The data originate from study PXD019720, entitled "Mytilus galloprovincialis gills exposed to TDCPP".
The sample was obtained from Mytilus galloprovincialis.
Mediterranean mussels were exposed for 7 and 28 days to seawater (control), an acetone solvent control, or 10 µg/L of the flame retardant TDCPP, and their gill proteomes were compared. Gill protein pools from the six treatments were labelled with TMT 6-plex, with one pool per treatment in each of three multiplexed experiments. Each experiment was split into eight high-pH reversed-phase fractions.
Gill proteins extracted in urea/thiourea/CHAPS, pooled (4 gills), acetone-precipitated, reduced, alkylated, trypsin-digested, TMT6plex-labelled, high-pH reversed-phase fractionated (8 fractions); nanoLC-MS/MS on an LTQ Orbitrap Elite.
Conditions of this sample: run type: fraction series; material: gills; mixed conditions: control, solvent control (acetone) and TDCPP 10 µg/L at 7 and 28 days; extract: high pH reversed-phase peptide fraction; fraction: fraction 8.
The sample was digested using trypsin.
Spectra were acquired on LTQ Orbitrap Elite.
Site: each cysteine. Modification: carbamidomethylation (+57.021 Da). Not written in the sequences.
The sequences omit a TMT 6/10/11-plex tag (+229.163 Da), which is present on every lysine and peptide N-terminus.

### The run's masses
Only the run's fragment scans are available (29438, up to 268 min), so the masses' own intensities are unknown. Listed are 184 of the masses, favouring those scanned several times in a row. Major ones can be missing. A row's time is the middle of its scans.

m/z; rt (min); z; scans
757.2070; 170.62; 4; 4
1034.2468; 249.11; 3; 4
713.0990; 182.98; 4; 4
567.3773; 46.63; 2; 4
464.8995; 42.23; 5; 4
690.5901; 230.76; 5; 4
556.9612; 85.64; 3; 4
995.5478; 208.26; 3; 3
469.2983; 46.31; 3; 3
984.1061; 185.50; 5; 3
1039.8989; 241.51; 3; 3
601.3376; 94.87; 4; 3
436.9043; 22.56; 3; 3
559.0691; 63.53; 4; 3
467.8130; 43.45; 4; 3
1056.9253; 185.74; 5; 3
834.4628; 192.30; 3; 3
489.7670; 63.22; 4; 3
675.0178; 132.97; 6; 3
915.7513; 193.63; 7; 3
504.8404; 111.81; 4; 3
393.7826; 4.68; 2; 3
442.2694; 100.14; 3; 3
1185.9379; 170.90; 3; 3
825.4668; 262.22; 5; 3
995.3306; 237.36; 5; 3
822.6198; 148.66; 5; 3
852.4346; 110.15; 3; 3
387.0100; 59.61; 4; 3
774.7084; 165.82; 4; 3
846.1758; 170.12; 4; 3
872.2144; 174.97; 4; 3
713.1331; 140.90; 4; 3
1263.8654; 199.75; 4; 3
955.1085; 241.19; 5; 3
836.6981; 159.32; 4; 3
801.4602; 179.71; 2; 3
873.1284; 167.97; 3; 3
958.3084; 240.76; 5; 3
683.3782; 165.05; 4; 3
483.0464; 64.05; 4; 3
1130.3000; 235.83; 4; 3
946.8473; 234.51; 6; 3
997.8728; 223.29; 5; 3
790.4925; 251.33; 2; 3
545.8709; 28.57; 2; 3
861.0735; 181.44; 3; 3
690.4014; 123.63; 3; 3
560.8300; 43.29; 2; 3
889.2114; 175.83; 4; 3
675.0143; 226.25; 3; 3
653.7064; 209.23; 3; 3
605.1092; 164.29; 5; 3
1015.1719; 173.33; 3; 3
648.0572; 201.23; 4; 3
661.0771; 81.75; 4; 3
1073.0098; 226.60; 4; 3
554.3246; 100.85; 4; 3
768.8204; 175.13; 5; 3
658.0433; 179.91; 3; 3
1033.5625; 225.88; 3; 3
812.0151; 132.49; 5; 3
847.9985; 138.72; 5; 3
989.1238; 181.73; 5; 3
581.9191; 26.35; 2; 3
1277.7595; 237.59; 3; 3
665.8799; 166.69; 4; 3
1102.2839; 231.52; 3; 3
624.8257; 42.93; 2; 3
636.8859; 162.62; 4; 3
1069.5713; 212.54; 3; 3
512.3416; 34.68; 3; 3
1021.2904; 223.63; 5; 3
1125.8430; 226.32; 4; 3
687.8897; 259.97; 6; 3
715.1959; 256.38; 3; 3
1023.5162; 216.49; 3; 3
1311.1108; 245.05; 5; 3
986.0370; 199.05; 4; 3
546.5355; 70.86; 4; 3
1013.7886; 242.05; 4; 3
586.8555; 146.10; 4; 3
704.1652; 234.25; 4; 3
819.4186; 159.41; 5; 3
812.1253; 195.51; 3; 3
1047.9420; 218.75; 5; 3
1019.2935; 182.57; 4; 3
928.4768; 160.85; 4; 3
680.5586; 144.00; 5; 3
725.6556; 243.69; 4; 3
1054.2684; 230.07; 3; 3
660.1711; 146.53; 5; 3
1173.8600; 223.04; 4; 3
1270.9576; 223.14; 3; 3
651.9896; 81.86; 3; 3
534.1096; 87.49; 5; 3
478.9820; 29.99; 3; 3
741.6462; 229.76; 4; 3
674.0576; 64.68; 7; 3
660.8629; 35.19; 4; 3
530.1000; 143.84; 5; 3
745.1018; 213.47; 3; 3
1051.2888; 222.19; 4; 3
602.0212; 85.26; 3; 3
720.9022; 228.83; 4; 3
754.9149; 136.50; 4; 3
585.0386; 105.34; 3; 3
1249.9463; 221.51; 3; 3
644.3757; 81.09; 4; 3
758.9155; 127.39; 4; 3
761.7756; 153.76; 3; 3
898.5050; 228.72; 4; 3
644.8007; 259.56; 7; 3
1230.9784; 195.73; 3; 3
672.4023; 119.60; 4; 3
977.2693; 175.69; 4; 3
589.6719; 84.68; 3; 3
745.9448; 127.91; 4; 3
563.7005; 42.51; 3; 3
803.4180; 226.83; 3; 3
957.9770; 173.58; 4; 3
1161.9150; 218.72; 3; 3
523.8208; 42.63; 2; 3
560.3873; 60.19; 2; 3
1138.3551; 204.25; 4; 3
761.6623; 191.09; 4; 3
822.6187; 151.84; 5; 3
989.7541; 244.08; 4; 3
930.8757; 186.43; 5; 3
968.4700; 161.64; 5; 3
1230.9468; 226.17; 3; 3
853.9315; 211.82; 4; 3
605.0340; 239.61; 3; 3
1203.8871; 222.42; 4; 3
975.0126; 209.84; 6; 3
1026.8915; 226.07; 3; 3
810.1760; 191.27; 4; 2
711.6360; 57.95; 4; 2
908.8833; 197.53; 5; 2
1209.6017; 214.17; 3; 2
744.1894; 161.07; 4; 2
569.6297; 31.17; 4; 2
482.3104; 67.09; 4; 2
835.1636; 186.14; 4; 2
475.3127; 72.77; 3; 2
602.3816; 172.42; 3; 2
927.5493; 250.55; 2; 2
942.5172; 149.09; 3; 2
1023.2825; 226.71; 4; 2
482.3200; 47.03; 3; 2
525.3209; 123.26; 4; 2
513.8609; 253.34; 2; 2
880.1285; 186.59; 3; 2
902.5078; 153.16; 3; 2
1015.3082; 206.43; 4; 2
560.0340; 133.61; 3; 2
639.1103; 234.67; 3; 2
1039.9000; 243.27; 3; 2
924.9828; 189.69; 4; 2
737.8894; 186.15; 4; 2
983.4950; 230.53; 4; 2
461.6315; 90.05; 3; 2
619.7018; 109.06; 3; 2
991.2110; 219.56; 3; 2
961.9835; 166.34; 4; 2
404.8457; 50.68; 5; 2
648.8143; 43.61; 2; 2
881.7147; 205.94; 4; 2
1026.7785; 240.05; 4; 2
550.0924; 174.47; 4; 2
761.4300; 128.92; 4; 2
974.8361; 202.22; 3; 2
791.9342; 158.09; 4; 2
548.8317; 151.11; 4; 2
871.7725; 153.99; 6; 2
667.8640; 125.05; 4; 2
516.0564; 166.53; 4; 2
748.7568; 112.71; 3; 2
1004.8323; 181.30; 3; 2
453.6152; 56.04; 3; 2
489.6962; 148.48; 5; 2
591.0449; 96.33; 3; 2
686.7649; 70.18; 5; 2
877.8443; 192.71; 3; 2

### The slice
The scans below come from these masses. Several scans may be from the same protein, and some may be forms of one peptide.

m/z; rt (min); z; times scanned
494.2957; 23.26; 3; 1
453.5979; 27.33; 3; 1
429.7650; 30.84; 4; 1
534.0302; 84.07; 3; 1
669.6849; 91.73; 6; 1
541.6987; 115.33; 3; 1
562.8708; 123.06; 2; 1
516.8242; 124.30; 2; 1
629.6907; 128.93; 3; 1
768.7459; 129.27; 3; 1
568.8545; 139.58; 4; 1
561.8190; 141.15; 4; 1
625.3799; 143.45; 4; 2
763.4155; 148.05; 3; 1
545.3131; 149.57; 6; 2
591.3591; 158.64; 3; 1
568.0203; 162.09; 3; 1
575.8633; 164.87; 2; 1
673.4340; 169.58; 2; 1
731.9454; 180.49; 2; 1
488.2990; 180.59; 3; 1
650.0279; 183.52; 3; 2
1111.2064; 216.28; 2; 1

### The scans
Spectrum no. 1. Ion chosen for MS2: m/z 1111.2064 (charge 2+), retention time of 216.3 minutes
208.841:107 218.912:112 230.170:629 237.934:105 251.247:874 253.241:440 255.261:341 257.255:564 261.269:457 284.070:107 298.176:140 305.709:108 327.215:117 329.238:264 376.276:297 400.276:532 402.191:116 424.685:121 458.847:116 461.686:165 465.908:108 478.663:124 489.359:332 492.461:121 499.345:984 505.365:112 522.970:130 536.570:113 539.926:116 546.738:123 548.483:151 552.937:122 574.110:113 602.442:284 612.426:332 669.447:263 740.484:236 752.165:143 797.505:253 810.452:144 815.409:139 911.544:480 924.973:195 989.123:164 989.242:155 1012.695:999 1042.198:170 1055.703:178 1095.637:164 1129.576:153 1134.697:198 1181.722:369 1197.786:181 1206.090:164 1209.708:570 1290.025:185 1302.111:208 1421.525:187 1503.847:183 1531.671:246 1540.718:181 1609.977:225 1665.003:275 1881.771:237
Assignments: 376.276 y1 +K; 489.359 y2 +L; 602.442 y3 +L; 1012.695 y7; 1609.977 y15; 329.238 b1 +V; 400.276 b2 +A; 499.345 b3 +V; 612.426 b4 +L; 669.447 b5 +G; 740.484 b6 +A; 797.505 b7 +G; 911.544 b9 +GG; 1209.708 b12 +IGQ; 1181.722 a12; 298.176 int(PLS); 230.170 tag ion
Suggested sequence: VAVLGAGGGIGQPLSLLLK
Confidence in the match: secure
Other contenders: none close

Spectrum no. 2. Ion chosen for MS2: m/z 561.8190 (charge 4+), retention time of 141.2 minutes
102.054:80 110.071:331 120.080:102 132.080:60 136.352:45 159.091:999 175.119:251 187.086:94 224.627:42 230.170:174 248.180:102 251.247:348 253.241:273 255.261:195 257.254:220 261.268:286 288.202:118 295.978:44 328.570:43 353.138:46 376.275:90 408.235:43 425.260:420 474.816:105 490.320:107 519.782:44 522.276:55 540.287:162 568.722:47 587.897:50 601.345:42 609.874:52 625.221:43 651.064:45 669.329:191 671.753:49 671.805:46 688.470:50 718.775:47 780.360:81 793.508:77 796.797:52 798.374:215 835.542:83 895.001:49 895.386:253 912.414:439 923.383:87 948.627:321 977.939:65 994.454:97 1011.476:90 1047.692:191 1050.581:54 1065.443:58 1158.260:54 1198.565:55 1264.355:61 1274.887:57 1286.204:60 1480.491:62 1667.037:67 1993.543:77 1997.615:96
Assignments: 175.119 y1 +R; 288.202 y2 +L; 425.260 y3 +H; 540.287 y4 +D; 669.329 y5 +E; 798.374 y6 +E; 912.414 y7 +N; 1011.476 y8 +V; 688.470 b2 +KT; 835.542 b3 +F; 948.627 b4 +L; 474.816 b4²⁺; 1047.692 b5 +V; 408.235 y3-NH3; 522.276 y4-H2O; 780.360 y6-H2O; 895.386 y7-NH3; 994.454 y8-NH3; 102.054 imm E; 110.071 imm H; 120.080 imm F; 159.091 imm W; 230.170 tag ion
Suggested sequence: KTFLVWVNEEDHLR
Confidence in the match: secure
Other contenders: none close

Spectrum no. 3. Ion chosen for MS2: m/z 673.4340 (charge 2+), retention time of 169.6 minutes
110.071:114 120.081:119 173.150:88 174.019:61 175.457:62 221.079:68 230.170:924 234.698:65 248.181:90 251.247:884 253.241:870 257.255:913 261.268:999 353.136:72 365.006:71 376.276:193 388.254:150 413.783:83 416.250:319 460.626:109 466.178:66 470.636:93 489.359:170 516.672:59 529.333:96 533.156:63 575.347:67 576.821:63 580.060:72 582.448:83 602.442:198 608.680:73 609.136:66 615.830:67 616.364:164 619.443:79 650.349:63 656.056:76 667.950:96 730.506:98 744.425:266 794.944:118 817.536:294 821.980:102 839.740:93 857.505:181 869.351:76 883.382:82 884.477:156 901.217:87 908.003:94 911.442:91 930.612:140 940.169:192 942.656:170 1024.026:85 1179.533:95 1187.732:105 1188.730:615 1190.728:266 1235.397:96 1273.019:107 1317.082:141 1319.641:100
Assignments: 376.276 y1 +K; 489.359 y2 +L; 602.442 y3 +I; 730.506 y4 +Q; 817.536 y5 +S; 930.612 y6 +L; 416.250 b1 +W; 529.333 b2 +L; 616.364 b3 +S; 744.425 b4 +Q; 857.505 b5 +I; 388.254 a1; 230.170 tag ion
Suggested sequence: WLSQILK
Confidence in the match: secure
Other contenders: none close

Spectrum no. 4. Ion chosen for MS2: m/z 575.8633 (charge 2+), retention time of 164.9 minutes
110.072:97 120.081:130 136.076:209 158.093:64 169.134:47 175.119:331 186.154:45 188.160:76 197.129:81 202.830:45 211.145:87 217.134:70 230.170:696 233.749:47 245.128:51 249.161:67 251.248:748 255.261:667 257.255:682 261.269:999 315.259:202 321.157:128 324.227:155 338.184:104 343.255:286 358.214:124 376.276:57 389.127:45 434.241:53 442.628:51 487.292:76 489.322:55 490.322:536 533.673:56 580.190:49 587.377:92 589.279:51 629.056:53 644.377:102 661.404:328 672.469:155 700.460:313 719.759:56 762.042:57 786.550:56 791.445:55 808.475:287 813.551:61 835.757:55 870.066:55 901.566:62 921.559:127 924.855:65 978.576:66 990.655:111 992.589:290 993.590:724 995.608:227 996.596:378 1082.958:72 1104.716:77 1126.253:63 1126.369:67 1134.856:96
Assignments: 175.119 y1 +R; 338.184 y2 +Y; 661.404 y5 +PIL; 808.475 y6 +F; 343.255 b1 +I; 490.322 b2 +F; 587.377 b3 +P; 700.460 b4 +I; 813.551 b5 +L; 158.093 y1-NH3; 321.157 y2-NH3; 434.241 y3-NH3; 644.377 y5-NH3; 791.445 y6-NH3; 315.259 a1; 672.469 a4; 324.227 int(PIL); 358.214 int(FPI); 487.292 int(PILY); 120.081 imm F; 136.076 imm Y; 230.170 tag ion
Suggested sequence: IFPILYR
Confidence in the match: secure
Other contenders: none close

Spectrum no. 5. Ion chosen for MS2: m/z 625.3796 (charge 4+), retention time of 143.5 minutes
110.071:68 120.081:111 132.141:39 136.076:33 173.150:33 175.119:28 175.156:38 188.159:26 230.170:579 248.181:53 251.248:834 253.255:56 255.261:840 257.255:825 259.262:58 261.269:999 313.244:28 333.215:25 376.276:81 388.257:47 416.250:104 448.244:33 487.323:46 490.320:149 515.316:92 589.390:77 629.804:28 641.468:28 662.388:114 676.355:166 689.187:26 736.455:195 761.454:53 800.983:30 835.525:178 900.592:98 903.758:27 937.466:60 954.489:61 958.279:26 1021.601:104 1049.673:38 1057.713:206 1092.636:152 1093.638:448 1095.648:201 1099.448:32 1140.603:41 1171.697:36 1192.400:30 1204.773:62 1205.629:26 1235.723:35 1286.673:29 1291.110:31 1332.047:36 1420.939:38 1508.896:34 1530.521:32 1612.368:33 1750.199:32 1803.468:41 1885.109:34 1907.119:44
Assignments: 376.276 y1 +K; 1057.713 y5; 1204.773 y6 +F; 448.244 b2 +MS; 676.355 b4 +LD; 937.466 b6 +FN; 333.215 a1; 120.081 imm F; 230.170 tag ion
Suggested sequence: MSLDFNKFPNIKK
Confidence in the match: probable
Other contenders: none close

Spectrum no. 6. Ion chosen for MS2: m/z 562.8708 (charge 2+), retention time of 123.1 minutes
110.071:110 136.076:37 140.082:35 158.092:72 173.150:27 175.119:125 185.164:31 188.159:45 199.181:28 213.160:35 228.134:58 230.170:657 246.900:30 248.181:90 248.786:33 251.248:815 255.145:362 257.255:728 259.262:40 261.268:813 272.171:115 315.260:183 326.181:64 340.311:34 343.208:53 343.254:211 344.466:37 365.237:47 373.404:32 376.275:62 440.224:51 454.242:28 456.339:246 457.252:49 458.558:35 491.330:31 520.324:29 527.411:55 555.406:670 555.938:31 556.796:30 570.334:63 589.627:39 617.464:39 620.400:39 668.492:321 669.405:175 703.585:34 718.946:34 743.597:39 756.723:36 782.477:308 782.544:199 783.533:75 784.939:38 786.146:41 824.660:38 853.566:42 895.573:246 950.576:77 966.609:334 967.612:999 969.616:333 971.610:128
Assignments: 175.119 y1 +R; 272.171 y2 +P; 343.208 y3 +A; 457.252 y4 +N; 570.334 y5 +I; 669.405 y6 +V; 343.254 b1 +L; 456.339 b2 +L; 555.406 b3 +V; 668.492 b4 +I; 853.566 b6 +NA; 158.092 y1-NH3; 255.145 y2-NH3; 326.181 y3-NH3; 440.224 y4-NH3; 315.260 a1; 527.411 a3; 230.170 tag ion
Suggested sequence: LLVINAPR
Confidence in the match: secure
Other contenders: none close

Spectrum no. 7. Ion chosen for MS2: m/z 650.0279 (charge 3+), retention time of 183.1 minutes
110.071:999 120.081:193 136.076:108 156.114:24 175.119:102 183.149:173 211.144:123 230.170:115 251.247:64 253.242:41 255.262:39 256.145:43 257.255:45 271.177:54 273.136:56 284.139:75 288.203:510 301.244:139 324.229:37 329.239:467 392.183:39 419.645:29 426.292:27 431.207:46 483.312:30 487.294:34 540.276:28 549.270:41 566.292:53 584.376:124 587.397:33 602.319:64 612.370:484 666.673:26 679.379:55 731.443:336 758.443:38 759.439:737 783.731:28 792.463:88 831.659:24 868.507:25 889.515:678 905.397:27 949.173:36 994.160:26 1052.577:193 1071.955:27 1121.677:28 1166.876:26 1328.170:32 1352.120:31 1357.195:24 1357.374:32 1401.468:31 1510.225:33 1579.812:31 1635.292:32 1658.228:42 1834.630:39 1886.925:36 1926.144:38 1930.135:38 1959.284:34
Assignments: 175.119 y1 +R; 288.203 y2 +I; 566.292 y4 +YD; 679.379 y5 +I; 792.463 y6 +I; 889.515 y7 +P; 1052.577 y8 +Y; 329.239 b1 +V; 426.292 b2 +P; 612.370 b3 +W; 759.439 b4 +F; 271.177 y2-NH3; 549.270 y4-NH3; 301.244 a1; 584.376 a3; 731.443 a4; 183.149 int(PI-CO); 211.144 int(PI); 256.145 int(PW-CO); 284.139 int(PW); 324.229 int(PII); 392.183 int(IYD); 431.207 int(PWF); 487.294 int(YPII); 602.319 int(PIIYD); 110.071 imm H; 120.081 imm F; 136.076 imm Y; 230.170 tag ion
Suggested sequence: VPWFHYPIIYDIR
Confidence in the match: secure
Other contenders: none close

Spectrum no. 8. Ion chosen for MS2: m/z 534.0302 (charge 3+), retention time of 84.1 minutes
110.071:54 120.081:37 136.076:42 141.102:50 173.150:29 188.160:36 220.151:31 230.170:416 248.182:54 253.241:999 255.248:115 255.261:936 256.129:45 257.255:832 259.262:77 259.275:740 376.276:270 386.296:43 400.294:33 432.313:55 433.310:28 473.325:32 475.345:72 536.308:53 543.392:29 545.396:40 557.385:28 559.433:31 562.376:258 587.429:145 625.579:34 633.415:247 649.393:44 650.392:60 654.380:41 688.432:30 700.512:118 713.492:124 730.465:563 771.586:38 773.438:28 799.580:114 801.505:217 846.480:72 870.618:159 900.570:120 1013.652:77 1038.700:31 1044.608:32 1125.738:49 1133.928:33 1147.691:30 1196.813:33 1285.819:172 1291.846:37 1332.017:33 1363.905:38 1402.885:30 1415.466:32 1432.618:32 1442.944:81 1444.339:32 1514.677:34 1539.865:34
Assignments: 376.276 y1 +K; 475.345 y2 +V; 562.376 y3 +S; 900.570 y6 +IPQ; 1013.652 y7 +I; 587.429 b1 +K; 700.512 b2 +I; 1038.700 b5 +IPQ; 1125.738 b6 +S; 559.433 a1; 230.170 tag ion
Suggested sequence: KIIPQSVK
Confidence in the match: probable
Other contenders: none close

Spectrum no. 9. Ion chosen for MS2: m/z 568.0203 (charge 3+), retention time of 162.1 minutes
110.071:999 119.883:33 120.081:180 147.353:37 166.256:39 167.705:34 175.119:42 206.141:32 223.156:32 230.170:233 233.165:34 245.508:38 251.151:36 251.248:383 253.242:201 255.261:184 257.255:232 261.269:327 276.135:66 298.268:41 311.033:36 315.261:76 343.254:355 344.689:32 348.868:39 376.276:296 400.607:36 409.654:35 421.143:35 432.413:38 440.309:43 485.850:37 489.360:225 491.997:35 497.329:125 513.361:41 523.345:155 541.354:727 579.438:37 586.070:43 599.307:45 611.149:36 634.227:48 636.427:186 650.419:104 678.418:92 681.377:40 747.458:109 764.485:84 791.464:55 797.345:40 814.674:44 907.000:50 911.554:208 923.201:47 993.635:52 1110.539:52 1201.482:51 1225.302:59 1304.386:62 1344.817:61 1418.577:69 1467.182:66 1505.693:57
Assignments: 376.276 y1 +K; 489.360 y2 +I; 636.427 y3 +F; 764.485 y4 +Q; 911.554 y5 +F; 343.254 b1 +I; 440.309 b2 +P; 541.354 b3 +T; 678.418 b4 +H; 747.458 y4-NH3; 523.345 b3-H2O; 315.261 a1; 513.361 a3; 650.419 a4; 223.156 int(HL-CO); 251.151 int(HL); 276.135 int(FQ); 110.071 imm H; 120.081 imm F; 230.170 tag ion
Suggested sequence: IPTHLFQFIK
Confidence in the match: probable
Other contenders: LPTHLFQFIK - outside chance
The I/L forms fit the peaks equally well.

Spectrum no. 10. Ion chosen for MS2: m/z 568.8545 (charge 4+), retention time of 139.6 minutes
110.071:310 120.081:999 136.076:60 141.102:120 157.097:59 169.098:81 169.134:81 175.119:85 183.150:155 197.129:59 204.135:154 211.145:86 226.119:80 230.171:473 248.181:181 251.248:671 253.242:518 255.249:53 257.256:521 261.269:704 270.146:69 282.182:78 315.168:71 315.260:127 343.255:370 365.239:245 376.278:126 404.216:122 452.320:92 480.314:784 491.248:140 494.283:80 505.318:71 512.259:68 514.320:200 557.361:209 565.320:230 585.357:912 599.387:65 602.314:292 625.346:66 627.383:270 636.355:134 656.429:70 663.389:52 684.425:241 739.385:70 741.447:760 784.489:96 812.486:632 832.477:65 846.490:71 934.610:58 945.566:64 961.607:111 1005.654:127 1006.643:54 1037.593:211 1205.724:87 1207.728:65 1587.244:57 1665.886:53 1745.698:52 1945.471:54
Assignments: 376.278 y1 +K; 934.610 y4 +SNK; 1005.654 y5 +A; 514.320 b4; 585.357 b5 +A; 684.425 b6 +V; 741.447 b7 +G; 812.486 b8 +A; 1037.593 b11-H2O; 557.361 a5; 656.429 a6; 784.489 a8; 315.168 int(AVGS); 230.171 tag ion
Suggested sequence: GLGGAVGAVGSVIASNKK
Confidence in the match: probable
Other contenders: none close

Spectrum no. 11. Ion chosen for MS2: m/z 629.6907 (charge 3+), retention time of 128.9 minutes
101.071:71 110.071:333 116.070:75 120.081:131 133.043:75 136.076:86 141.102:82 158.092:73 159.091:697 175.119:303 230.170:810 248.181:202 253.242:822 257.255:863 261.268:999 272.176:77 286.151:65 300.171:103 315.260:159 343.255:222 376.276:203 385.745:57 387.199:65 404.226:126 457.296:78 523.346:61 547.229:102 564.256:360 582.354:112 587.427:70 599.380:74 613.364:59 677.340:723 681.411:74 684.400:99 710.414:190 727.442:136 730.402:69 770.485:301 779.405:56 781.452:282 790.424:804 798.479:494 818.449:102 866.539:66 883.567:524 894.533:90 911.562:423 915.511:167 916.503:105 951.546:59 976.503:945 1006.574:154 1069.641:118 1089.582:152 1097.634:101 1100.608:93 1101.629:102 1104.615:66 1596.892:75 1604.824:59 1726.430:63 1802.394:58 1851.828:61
Assignments: 175.119 y1 +R; 404.226 y4 +TGA; 564.256 y5 +C; 677.340 y6 +L; 790.424 y7 +L; 976.503 y8 +W; 1089.582 y9 +I; 599.380 b3 +RVN; 727.442 b4 +Q; 798.479 b5 +A; 911.562 b6 +I; 1097.634 b7 +W; 158.092 y1-NH3; 286.151 y3-NH3; 387.199 y4-NH3; 547.229 y5-NH3; 582.354 b3-NH3; 710.414 b4-NH3; 781.452 b5-NH3; 894.533 b6-NH3; 770.485 a5; 883.567 a6; 1069.641 a7; 272.176 int(IW-CO); 300.171 int(IW); 101.071 imm Q; 133.043 imm C(cam); 159.091 imm W; 230.170 tag ion
Suggested sequence: RVNQAIWLLCTGAR
Confidence in the match: secure
Other contenders: none close

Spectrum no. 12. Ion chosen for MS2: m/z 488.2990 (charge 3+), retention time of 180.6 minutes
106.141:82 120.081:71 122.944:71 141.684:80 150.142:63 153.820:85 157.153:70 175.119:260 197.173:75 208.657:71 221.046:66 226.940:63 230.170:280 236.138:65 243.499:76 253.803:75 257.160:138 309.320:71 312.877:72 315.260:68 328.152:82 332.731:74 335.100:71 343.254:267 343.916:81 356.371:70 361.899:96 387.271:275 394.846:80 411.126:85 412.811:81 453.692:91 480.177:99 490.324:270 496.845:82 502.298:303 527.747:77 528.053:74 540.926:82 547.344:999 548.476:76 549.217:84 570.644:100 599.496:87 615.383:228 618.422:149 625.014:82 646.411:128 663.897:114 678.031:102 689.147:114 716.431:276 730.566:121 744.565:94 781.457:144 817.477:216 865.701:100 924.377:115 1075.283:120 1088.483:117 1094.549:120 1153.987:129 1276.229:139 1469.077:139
Assignments: 175.119 y1 +R; 387.271 y3 +IV; 502.298 y4 +D; 615.383 y5 +L; 716.431 y6 +T; 817.477 y7 +T; 343.254 b1 +L; 490.324 b2 +F; 547.344 b3 +G; 646.411 b4 +V; 257.160 y2-NH3; 315.260 a1; 618.422 a4; 120.081 imm F; 230.170 tag ion
Suggested sequence: LFGVTTLDIVR
Confidence in the match: secure
Other contenders: none close

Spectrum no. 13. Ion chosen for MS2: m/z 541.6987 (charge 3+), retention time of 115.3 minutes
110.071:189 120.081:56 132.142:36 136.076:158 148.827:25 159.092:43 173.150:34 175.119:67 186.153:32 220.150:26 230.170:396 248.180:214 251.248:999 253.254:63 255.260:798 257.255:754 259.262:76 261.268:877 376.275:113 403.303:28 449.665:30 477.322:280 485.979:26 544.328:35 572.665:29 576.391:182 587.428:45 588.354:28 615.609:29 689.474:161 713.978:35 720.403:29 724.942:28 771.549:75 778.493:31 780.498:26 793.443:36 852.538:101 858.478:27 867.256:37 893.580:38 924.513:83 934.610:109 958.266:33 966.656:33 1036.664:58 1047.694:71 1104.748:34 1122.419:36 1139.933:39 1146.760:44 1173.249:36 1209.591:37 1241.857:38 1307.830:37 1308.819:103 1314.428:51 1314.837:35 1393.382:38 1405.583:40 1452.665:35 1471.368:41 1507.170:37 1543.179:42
Assignments: 376.275 y1 +K; 477.322 y2 +T; 576.391 y3 +V; 689.474 y4 +L; 852.538 y5 +Y; 1036.664 y7 +LA; 587.428 b1 +K; 771.549 b3 +LA; 934.610 b4 +Y; 1047.694 b5 +L; 1146.760 b6 +V; 136.076 imm Y; 230.170 tag ion
Suggested sequence: KLAYLVTK
Confidence in the match: secure
Other contenders: none close

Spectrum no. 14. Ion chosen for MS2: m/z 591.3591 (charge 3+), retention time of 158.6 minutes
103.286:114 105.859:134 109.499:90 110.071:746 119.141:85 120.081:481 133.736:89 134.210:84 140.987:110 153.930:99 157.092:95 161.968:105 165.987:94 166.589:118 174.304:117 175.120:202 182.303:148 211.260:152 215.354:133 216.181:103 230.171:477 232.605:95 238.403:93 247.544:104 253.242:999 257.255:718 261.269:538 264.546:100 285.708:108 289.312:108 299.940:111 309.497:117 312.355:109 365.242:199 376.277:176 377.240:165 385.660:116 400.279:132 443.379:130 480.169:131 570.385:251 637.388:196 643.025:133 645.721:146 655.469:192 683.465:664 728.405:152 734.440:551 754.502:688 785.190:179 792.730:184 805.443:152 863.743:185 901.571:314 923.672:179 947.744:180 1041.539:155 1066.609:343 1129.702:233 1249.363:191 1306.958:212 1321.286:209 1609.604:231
Assignments: 376.277 y1 +K; 637.388 y3 +NF; 734.440 y4 +P; 400.279 b2 +GL; 570.385 b4 +LG; 683.465 b5 +L; 754.502 b6 +A; 901.571 b7 +F; 655.469 a5; 110.071 imm H; 120.081 imm F; 230.171 tag ion
Suggested sequence: GLLGLAFHPNFK
Confidence in the match: secure
Other contenders: none close

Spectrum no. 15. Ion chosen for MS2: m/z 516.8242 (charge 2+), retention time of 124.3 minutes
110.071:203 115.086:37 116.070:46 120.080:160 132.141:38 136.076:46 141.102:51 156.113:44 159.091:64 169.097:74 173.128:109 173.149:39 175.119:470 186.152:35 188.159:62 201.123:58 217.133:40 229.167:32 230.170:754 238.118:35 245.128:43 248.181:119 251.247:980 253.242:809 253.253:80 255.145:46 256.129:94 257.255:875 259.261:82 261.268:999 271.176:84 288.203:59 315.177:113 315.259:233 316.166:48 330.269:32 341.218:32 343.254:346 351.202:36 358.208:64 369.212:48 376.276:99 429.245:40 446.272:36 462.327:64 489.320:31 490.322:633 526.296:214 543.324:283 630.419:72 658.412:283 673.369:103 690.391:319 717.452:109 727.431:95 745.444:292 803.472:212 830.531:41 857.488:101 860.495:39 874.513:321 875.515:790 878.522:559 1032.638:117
Assignments: 175.119 y1 +R; 288.203 y2 +L; 446.272 y4 +AS; 543.324 y5 +P; 690.391 y6 +F; 343.254 b1 +L; 490.322 b2 +F; 658.412 b4 +PA; 745.444 b5 +S; 271.176 y2-NH3; 358.208 y3-NH3; 429.245 y4-NH3; 526.296 y5-NH3; 673.369 y6-NH3; 727.431 b5-H2O; 315.259 a1; 462.327 a2; 630.419 a4; 717.452 a5; 1032.638 prec; 238.118 int(PAS-H2O); 256.129 int(PAS); 316.166 int(FPA); 369.212 int(PASL); 120.080 imm F; 230.170 tag ion
Suggested sequence: LFPASLR
Confidence in the match: probable
Other contenders: none close

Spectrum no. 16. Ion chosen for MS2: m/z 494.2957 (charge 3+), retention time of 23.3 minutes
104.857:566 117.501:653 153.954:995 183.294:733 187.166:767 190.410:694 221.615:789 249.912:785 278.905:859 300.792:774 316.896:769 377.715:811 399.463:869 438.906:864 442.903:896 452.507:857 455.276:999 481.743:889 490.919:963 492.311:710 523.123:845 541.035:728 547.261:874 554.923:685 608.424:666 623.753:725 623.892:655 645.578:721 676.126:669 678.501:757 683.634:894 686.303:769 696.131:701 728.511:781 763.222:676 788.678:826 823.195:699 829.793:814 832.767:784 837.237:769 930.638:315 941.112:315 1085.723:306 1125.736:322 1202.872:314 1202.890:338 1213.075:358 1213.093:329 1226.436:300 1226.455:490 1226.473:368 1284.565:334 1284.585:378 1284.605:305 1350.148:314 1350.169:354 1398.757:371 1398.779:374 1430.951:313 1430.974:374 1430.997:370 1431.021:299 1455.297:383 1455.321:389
Assignments: -
Suggested sequence: no confident match

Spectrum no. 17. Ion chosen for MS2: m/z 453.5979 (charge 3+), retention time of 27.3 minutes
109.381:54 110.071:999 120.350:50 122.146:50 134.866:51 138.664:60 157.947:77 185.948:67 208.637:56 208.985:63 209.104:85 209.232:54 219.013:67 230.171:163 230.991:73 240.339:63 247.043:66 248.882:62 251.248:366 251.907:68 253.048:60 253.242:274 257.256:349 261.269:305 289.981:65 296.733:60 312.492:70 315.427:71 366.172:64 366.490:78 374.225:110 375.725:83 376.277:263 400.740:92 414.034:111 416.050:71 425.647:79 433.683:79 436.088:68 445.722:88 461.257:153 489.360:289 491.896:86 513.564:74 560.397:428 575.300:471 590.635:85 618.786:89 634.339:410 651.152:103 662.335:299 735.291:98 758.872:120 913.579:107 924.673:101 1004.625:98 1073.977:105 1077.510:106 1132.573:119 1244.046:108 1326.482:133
Assignments: 376.277 y1 +K; 489.360 y2 +I; 560.397 y3 +A; 374.225 b2 +GS; 461.257 b3 +S; 575.300 b4 +N; 662.335 b5 +S; 634.339 a5; 110.071 imm H; 230.171 tag ion
Suggested sequence: GSSNSHAIK
Confidence in the match: secure
Other contenders: none close

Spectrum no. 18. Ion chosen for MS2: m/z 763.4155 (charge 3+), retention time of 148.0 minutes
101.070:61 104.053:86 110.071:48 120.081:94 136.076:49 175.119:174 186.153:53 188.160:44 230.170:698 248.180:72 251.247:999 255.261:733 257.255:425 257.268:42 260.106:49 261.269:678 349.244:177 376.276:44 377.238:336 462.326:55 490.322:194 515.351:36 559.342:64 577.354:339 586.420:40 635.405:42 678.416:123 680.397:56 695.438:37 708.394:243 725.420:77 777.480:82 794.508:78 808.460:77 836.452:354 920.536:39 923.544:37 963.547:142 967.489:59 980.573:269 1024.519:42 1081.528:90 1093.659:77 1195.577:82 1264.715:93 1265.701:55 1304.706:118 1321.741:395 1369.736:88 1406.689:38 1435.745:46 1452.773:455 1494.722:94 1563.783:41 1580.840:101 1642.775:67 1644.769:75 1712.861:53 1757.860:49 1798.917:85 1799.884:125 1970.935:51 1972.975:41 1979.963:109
Assignments: 175.119 y1 +R; 695.438 y3 +YK; 794.508 y4 +V; 923.544 y5 +E; 980.573 y6 +G; 1093.659 y7 +L; 1264.715 y9 +GN; 1321.741 y10 +G; 1452.773 y11 +M; 1580.840 y12 +Q; 1798.917 y14 +SM; 377.238 b1 +F; 490.322 b2 +I; 577.354 b3 +S; 708.394 b4 +M; 836.452 b5 +Q; 967.489 b6 +M; 1024.519 b7 +G; 1081.528 b8 +G; 1195.577 b9 +N; 1494.722 b12 +LGE; 515.351 y2-NH3; 678.416 y3-NH3; 777.480 y4-NH3; 963.547 y6-NH3; 1304.706 y10-NH3; 1435.745 y11-NH3; 559.342 b3-H2O; 349.244 a1; 462.326 a2; 680.397 a4; 808.460 a5; 260.106 int(MQ); 101.070 imm Q; 104.053 imm M; 120.081 imm F; 136.076 imm Y; 230.170 tag ion
Suggested sequence: FISMQMGGNLGEVYKR
Confidence in the match: secure
Other contenders: none close

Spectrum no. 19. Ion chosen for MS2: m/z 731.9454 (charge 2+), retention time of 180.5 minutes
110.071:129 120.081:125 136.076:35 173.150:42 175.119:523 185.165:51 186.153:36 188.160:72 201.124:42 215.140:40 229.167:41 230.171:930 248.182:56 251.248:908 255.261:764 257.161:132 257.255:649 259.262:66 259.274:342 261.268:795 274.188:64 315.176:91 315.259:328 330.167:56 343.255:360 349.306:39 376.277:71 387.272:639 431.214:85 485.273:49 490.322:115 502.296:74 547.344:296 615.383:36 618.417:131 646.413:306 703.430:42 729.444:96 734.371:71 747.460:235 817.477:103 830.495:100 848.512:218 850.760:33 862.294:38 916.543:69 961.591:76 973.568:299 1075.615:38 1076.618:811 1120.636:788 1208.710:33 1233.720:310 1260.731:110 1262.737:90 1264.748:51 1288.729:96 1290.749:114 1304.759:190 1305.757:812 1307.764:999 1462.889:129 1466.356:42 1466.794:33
Same neutral mass as scan 12, in a different charge state and at about the same time. Shared peaks include scan 12's b2, b3, b4, y1, y3, y4, y5 and y7.
Assignments: 175.119 y1 +R; 274.188 y2 +V; 387.272 y3 +I; 502.296 y4 +D; 615.383 y5 +L; 817.477 y7 +TT; 916.543 y8 +V; 973.568 y9 +G; 1120.636 y10 +F; 343.255 b1 +L; 490.322 b2 +F; 547.344 b3 +G; 646.413 b4 +V; 747.460 b5 +T; 848.512 b6 +T; 961.591 b7 +L; 1076.618 b8 +D; 257.161 y2-NH3; 485.273 y4-NH3; 729.444 b5-H2O; 830.495 b6-H2O; 315.259 a1; 618.417 a4; 1462.889 prec; 201.124 int(VT); 215.140 int(TL); 330.167 int(TLD); 431.214 int(TTLD); 120.081 imm F; 230.171 tag ion
Suggested sequence: LFGVTTLDIVR
Confidence in the match: secure
Other contenders: none close

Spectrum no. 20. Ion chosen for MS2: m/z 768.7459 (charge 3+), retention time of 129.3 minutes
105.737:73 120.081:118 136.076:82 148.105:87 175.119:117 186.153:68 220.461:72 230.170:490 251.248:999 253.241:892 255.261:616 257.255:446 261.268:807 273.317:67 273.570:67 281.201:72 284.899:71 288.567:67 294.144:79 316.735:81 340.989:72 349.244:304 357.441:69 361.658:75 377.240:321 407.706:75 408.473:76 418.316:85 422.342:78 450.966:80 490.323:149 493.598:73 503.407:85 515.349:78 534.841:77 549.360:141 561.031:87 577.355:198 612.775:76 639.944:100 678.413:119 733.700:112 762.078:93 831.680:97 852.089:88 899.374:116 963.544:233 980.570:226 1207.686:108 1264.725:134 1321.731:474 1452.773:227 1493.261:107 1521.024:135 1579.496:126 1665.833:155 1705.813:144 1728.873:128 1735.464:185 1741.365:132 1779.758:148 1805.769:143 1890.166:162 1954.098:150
Against scan 18, this peptide measures about 15.99 Da heavier. Shared peaks include that scan's b1, b2, b3, y1, y6, y9, y10 and y11.
Assignments: 175.119 y1 +R; 980.570 y6; 1207.686 y8 +NL; 1264.725 y9 +G; 1321.731 y10 +G; 1452.773 y11 +M; 377.240 b1 +F; 490.323 b2 +I; 577.355 b3 +S; 515.349 y2-NH3; 678.413 y3-NH3; 963.544 y6-NH3; 349.244 a1; 549.360 a3; 120.081 imm F; 136.076 imm Y; 230.170 tag ion
Suggested sequence: FISM(+15.99)QMGGNLGEVYKR
Confidence in the match: probable
Other contenders: FISMQM(+15.99)GGNLGEVYKR - outside chance
The fragments leave the site open.

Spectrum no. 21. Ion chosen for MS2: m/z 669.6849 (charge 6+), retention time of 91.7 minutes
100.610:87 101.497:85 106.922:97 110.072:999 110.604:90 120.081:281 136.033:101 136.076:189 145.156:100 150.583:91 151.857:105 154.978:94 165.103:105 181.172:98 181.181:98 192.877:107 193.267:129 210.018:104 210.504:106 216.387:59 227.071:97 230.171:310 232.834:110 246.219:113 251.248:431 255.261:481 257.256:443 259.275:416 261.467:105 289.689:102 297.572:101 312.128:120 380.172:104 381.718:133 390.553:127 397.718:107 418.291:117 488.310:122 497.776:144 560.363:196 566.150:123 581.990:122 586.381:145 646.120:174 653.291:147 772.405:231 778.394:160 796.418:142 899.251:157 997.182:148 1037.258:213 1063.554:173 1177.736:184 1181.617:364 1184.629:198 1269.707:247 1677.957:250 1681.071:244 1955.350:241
Assignments: -
Suggested sequence: none found

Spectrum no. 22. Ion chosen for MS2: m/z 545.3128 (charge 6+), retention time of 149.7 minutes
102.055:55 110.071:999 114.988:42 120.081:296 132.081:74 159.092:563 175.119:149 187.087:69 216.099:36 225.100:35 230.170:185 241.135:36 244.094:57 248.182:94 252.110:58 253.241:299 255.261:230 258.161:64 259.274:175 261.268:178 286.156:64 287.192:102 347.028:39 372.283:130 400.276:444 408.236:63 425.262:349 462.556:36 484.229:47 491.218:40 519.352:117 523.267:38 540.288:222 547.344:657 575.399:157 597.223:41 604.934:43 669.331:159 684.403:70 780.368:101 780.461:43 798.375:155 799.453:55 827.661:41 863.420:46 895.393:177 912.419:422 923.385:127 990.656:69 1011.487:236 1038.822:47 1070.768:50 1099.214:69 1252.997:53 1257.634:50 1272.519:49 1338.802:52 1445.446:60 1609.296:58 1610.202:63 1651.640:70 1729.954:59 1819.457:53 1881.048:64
Against scan 2, this peptide measures about 1022.59 Da heavier. Recurring here: scan 2's y1, y3, y4, y5, y6, y7 and y8.
Assignments: 175.119 y1 +R; 425.262 y3 +HL; 540.288 y4 +D; 669.331 y5 +E; 798.375 y6 +E; 912.419 y7 +N; 1011.487 y8 +V; 287.192 b1 +G; 400.276 b2 +I; 547.344 b3 +F; 684.403 b4 +H; 408.236 y3-NH3; 523.267 y4-NH3; 780.368 y6-H2O; 895.393 y7-NH3; 372.283 a2; 519.352 a3; 216.099 int(NE-CO); 244.094 int(NE); 252.110 int(HN); 258.161 int(VW-CO); 286.156 int(VW); 102.055 imm E; 110.071 imm H; 120.081 imm F; 159.092 imm W; 230.170 tag ion
Suggested sequence: GIFHNPKKTFLVWVNEEDHLR
Confidence in the match: secure
Other contenders: none close

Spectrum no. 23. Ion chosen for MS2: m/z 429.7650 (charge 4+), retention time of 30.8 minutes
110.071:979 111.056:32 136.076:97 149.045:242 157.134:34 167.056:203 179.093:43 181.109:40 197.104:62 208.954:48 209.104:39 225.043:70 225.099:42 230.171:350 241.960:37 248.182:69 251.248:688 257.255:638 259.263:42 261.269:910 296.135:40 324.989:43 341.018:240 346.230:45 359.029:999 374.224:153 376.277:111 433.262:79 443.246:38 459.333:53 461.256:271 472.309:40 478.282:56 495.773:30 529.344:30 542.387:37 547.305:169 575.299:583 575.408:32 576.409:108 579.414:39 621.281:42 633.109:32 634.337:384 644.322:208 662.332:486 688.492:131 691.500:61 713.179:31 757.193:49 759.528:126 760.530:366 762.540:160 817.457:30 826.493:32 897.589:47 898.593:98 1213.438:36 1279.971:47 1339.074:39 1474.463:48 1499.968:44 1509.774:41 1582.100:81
Relative to scan 17, the neutral mass is about 357.26 Da heavier. Shared peaks include that scan's b2, b3, b4, b5 and y1.
Assignments: 376.277 y1 +K; 459.333 y4²⁺ +AIK; 374.224 b2 +GS; 461.256 b3 +S; 575.299 b4 +N; 662.332 b5 +S; 443.246 b3-H2O; 644.322 b5-H2O; 346.230 a2; 433.262 a3; 547.305 a4; 634.337 a5; 296.135 int(SHA); 542.387 int(AIK); 110.071 imm H; 230.171 tag ion
Suggested sequence: GSSNSHAIKK
Confidence in the match: secure
Other contenders: none close

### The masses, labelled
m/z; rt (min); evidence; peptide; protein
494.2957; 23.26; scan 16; unlabelled; -
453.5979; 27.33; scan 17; GSSNSHAIK; Small subunit ribosomal protein S5e (A0A8B6CES0)
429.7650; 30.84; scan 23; GSSNSHAIKK; Small subunit ribosomal protein S5e (A0A8B6CES0)
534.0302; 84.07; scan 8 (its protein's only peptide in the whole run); KIIPQSVK; Tyrosinase copper-binding domain-containing protein (A0A8B6GY87) (rests on one peptide)
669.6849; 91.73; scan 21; unlabelled; -
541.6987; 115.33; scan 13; KLAYLVTK; TROVE domain-containing protein (A0A3L5TT78)
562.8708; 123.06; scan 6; LLVINAPR; Retinal-binding protein (A0A8B6G2I6)
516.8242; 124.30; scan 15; LFPASLR; Receptor-interacting serine/threonine-protein kinase 5 (A0A8B6D3Z5)
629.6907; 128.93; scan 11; RVNQAIWLLCTGAR; Small subunit ribosomal protein S5e (A0A8B6CES0)
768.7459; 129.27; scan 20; FISM(+15.99)QMGGNLGEVYKR (site uncertain); Creatine kinase (A0A8B6G3F1)
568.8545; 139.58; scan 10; GLGGAVGAVGSVIASNKK; Receptor-interacting serine/threonine-protein kinase 5 (A0A8B6D3Z5)
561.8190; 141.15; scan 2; KTFLVWVNEEDHLR; Creatine kinase (A0A8B6G3F1)
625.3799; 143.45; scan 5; MSLDFNKFPNIKK; Glutathione S-transferase (A0A8B6BF20)
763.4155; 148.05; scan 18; FISMQMGGNLGEVYKR; Creatine kinase (A0A8B6G3F1)
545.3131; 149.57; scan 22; GIFHNPKKTFLVWVNEEDHLR; Creatine kinase (A0A8B6G3F1)
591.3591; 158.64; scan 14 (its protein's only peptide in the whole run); GLLGLAFHPNFK; HHIP-like protein 1 (A0A8B6ENN5) (rests on one peptide)
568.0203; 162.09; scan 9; IPTHLFQFIK; a variant or close relative of TROVE domain-containing protein (A0A3L5TT78)
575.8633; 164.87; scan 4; IFPILYR; Retinal-binding protein (A0A8B6G2I6)
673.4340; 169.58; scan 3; WLSQILK; Receptor-interacting serine/threonine-protein kinase 5 (A0A8B6D3Z5)
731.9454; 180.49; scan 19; LFGVTTLDIVR; Malate dehydrogenase (A0A8B6C2Y2)
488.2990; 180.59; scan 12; LFGVTTLDIVR; Malate dehydrogenase (A0A8B6C2Y2)
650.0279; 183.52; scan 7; VPWFHYPIIYDIR; Prohibitin (A0A8B6BJW5)
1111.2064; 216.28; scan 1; VAVLGAGGGIGQPLSLLLK; Malate dehydrogenase (A0A8B6C2Y2)

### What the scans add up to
- Scans 1, 12 and 19: 2 peptides of Malate dehydrogenase (MGAL_10B042068, A0A8B6C2Y2). These scans cover residues 31-49 and 170-180 of its 341 residues.
- Scans 2, 18, 20 and 22: 3 peptides of Creatine kinase (MGAL_10B039074, A0A8B6G3F1). These scans cover residues 206-242 of its 341 residues.
- Scans 3, 10 and 15: 3 peptides of Receptor-interacting serine/threonine-protein kinase 5 (MGAL_10B022199, A0A8B6D3Z5). These scans cover residues 364-370, 379-385 and 570-587 of its 965 residues.
- Scans 4 and 6: 2 peptides of Retinal-binding protein (MGAL_10B058381, A0A8B6G2I6). These scans cover residues 195-209 of its 415 residues.
- Scans 9 and 13: 2 peptides of TROVE domain-containing protein (AM593_04239, A0A3L5TT78) or of its close relatives.
- Scans 11, 17 and 23: 3 peptides of Small subunit ribosomal protein S5e (MGAL_10B090487, A0A8B6CES0). These scans cover residues 147-160 and 184-193 of its 205 residues.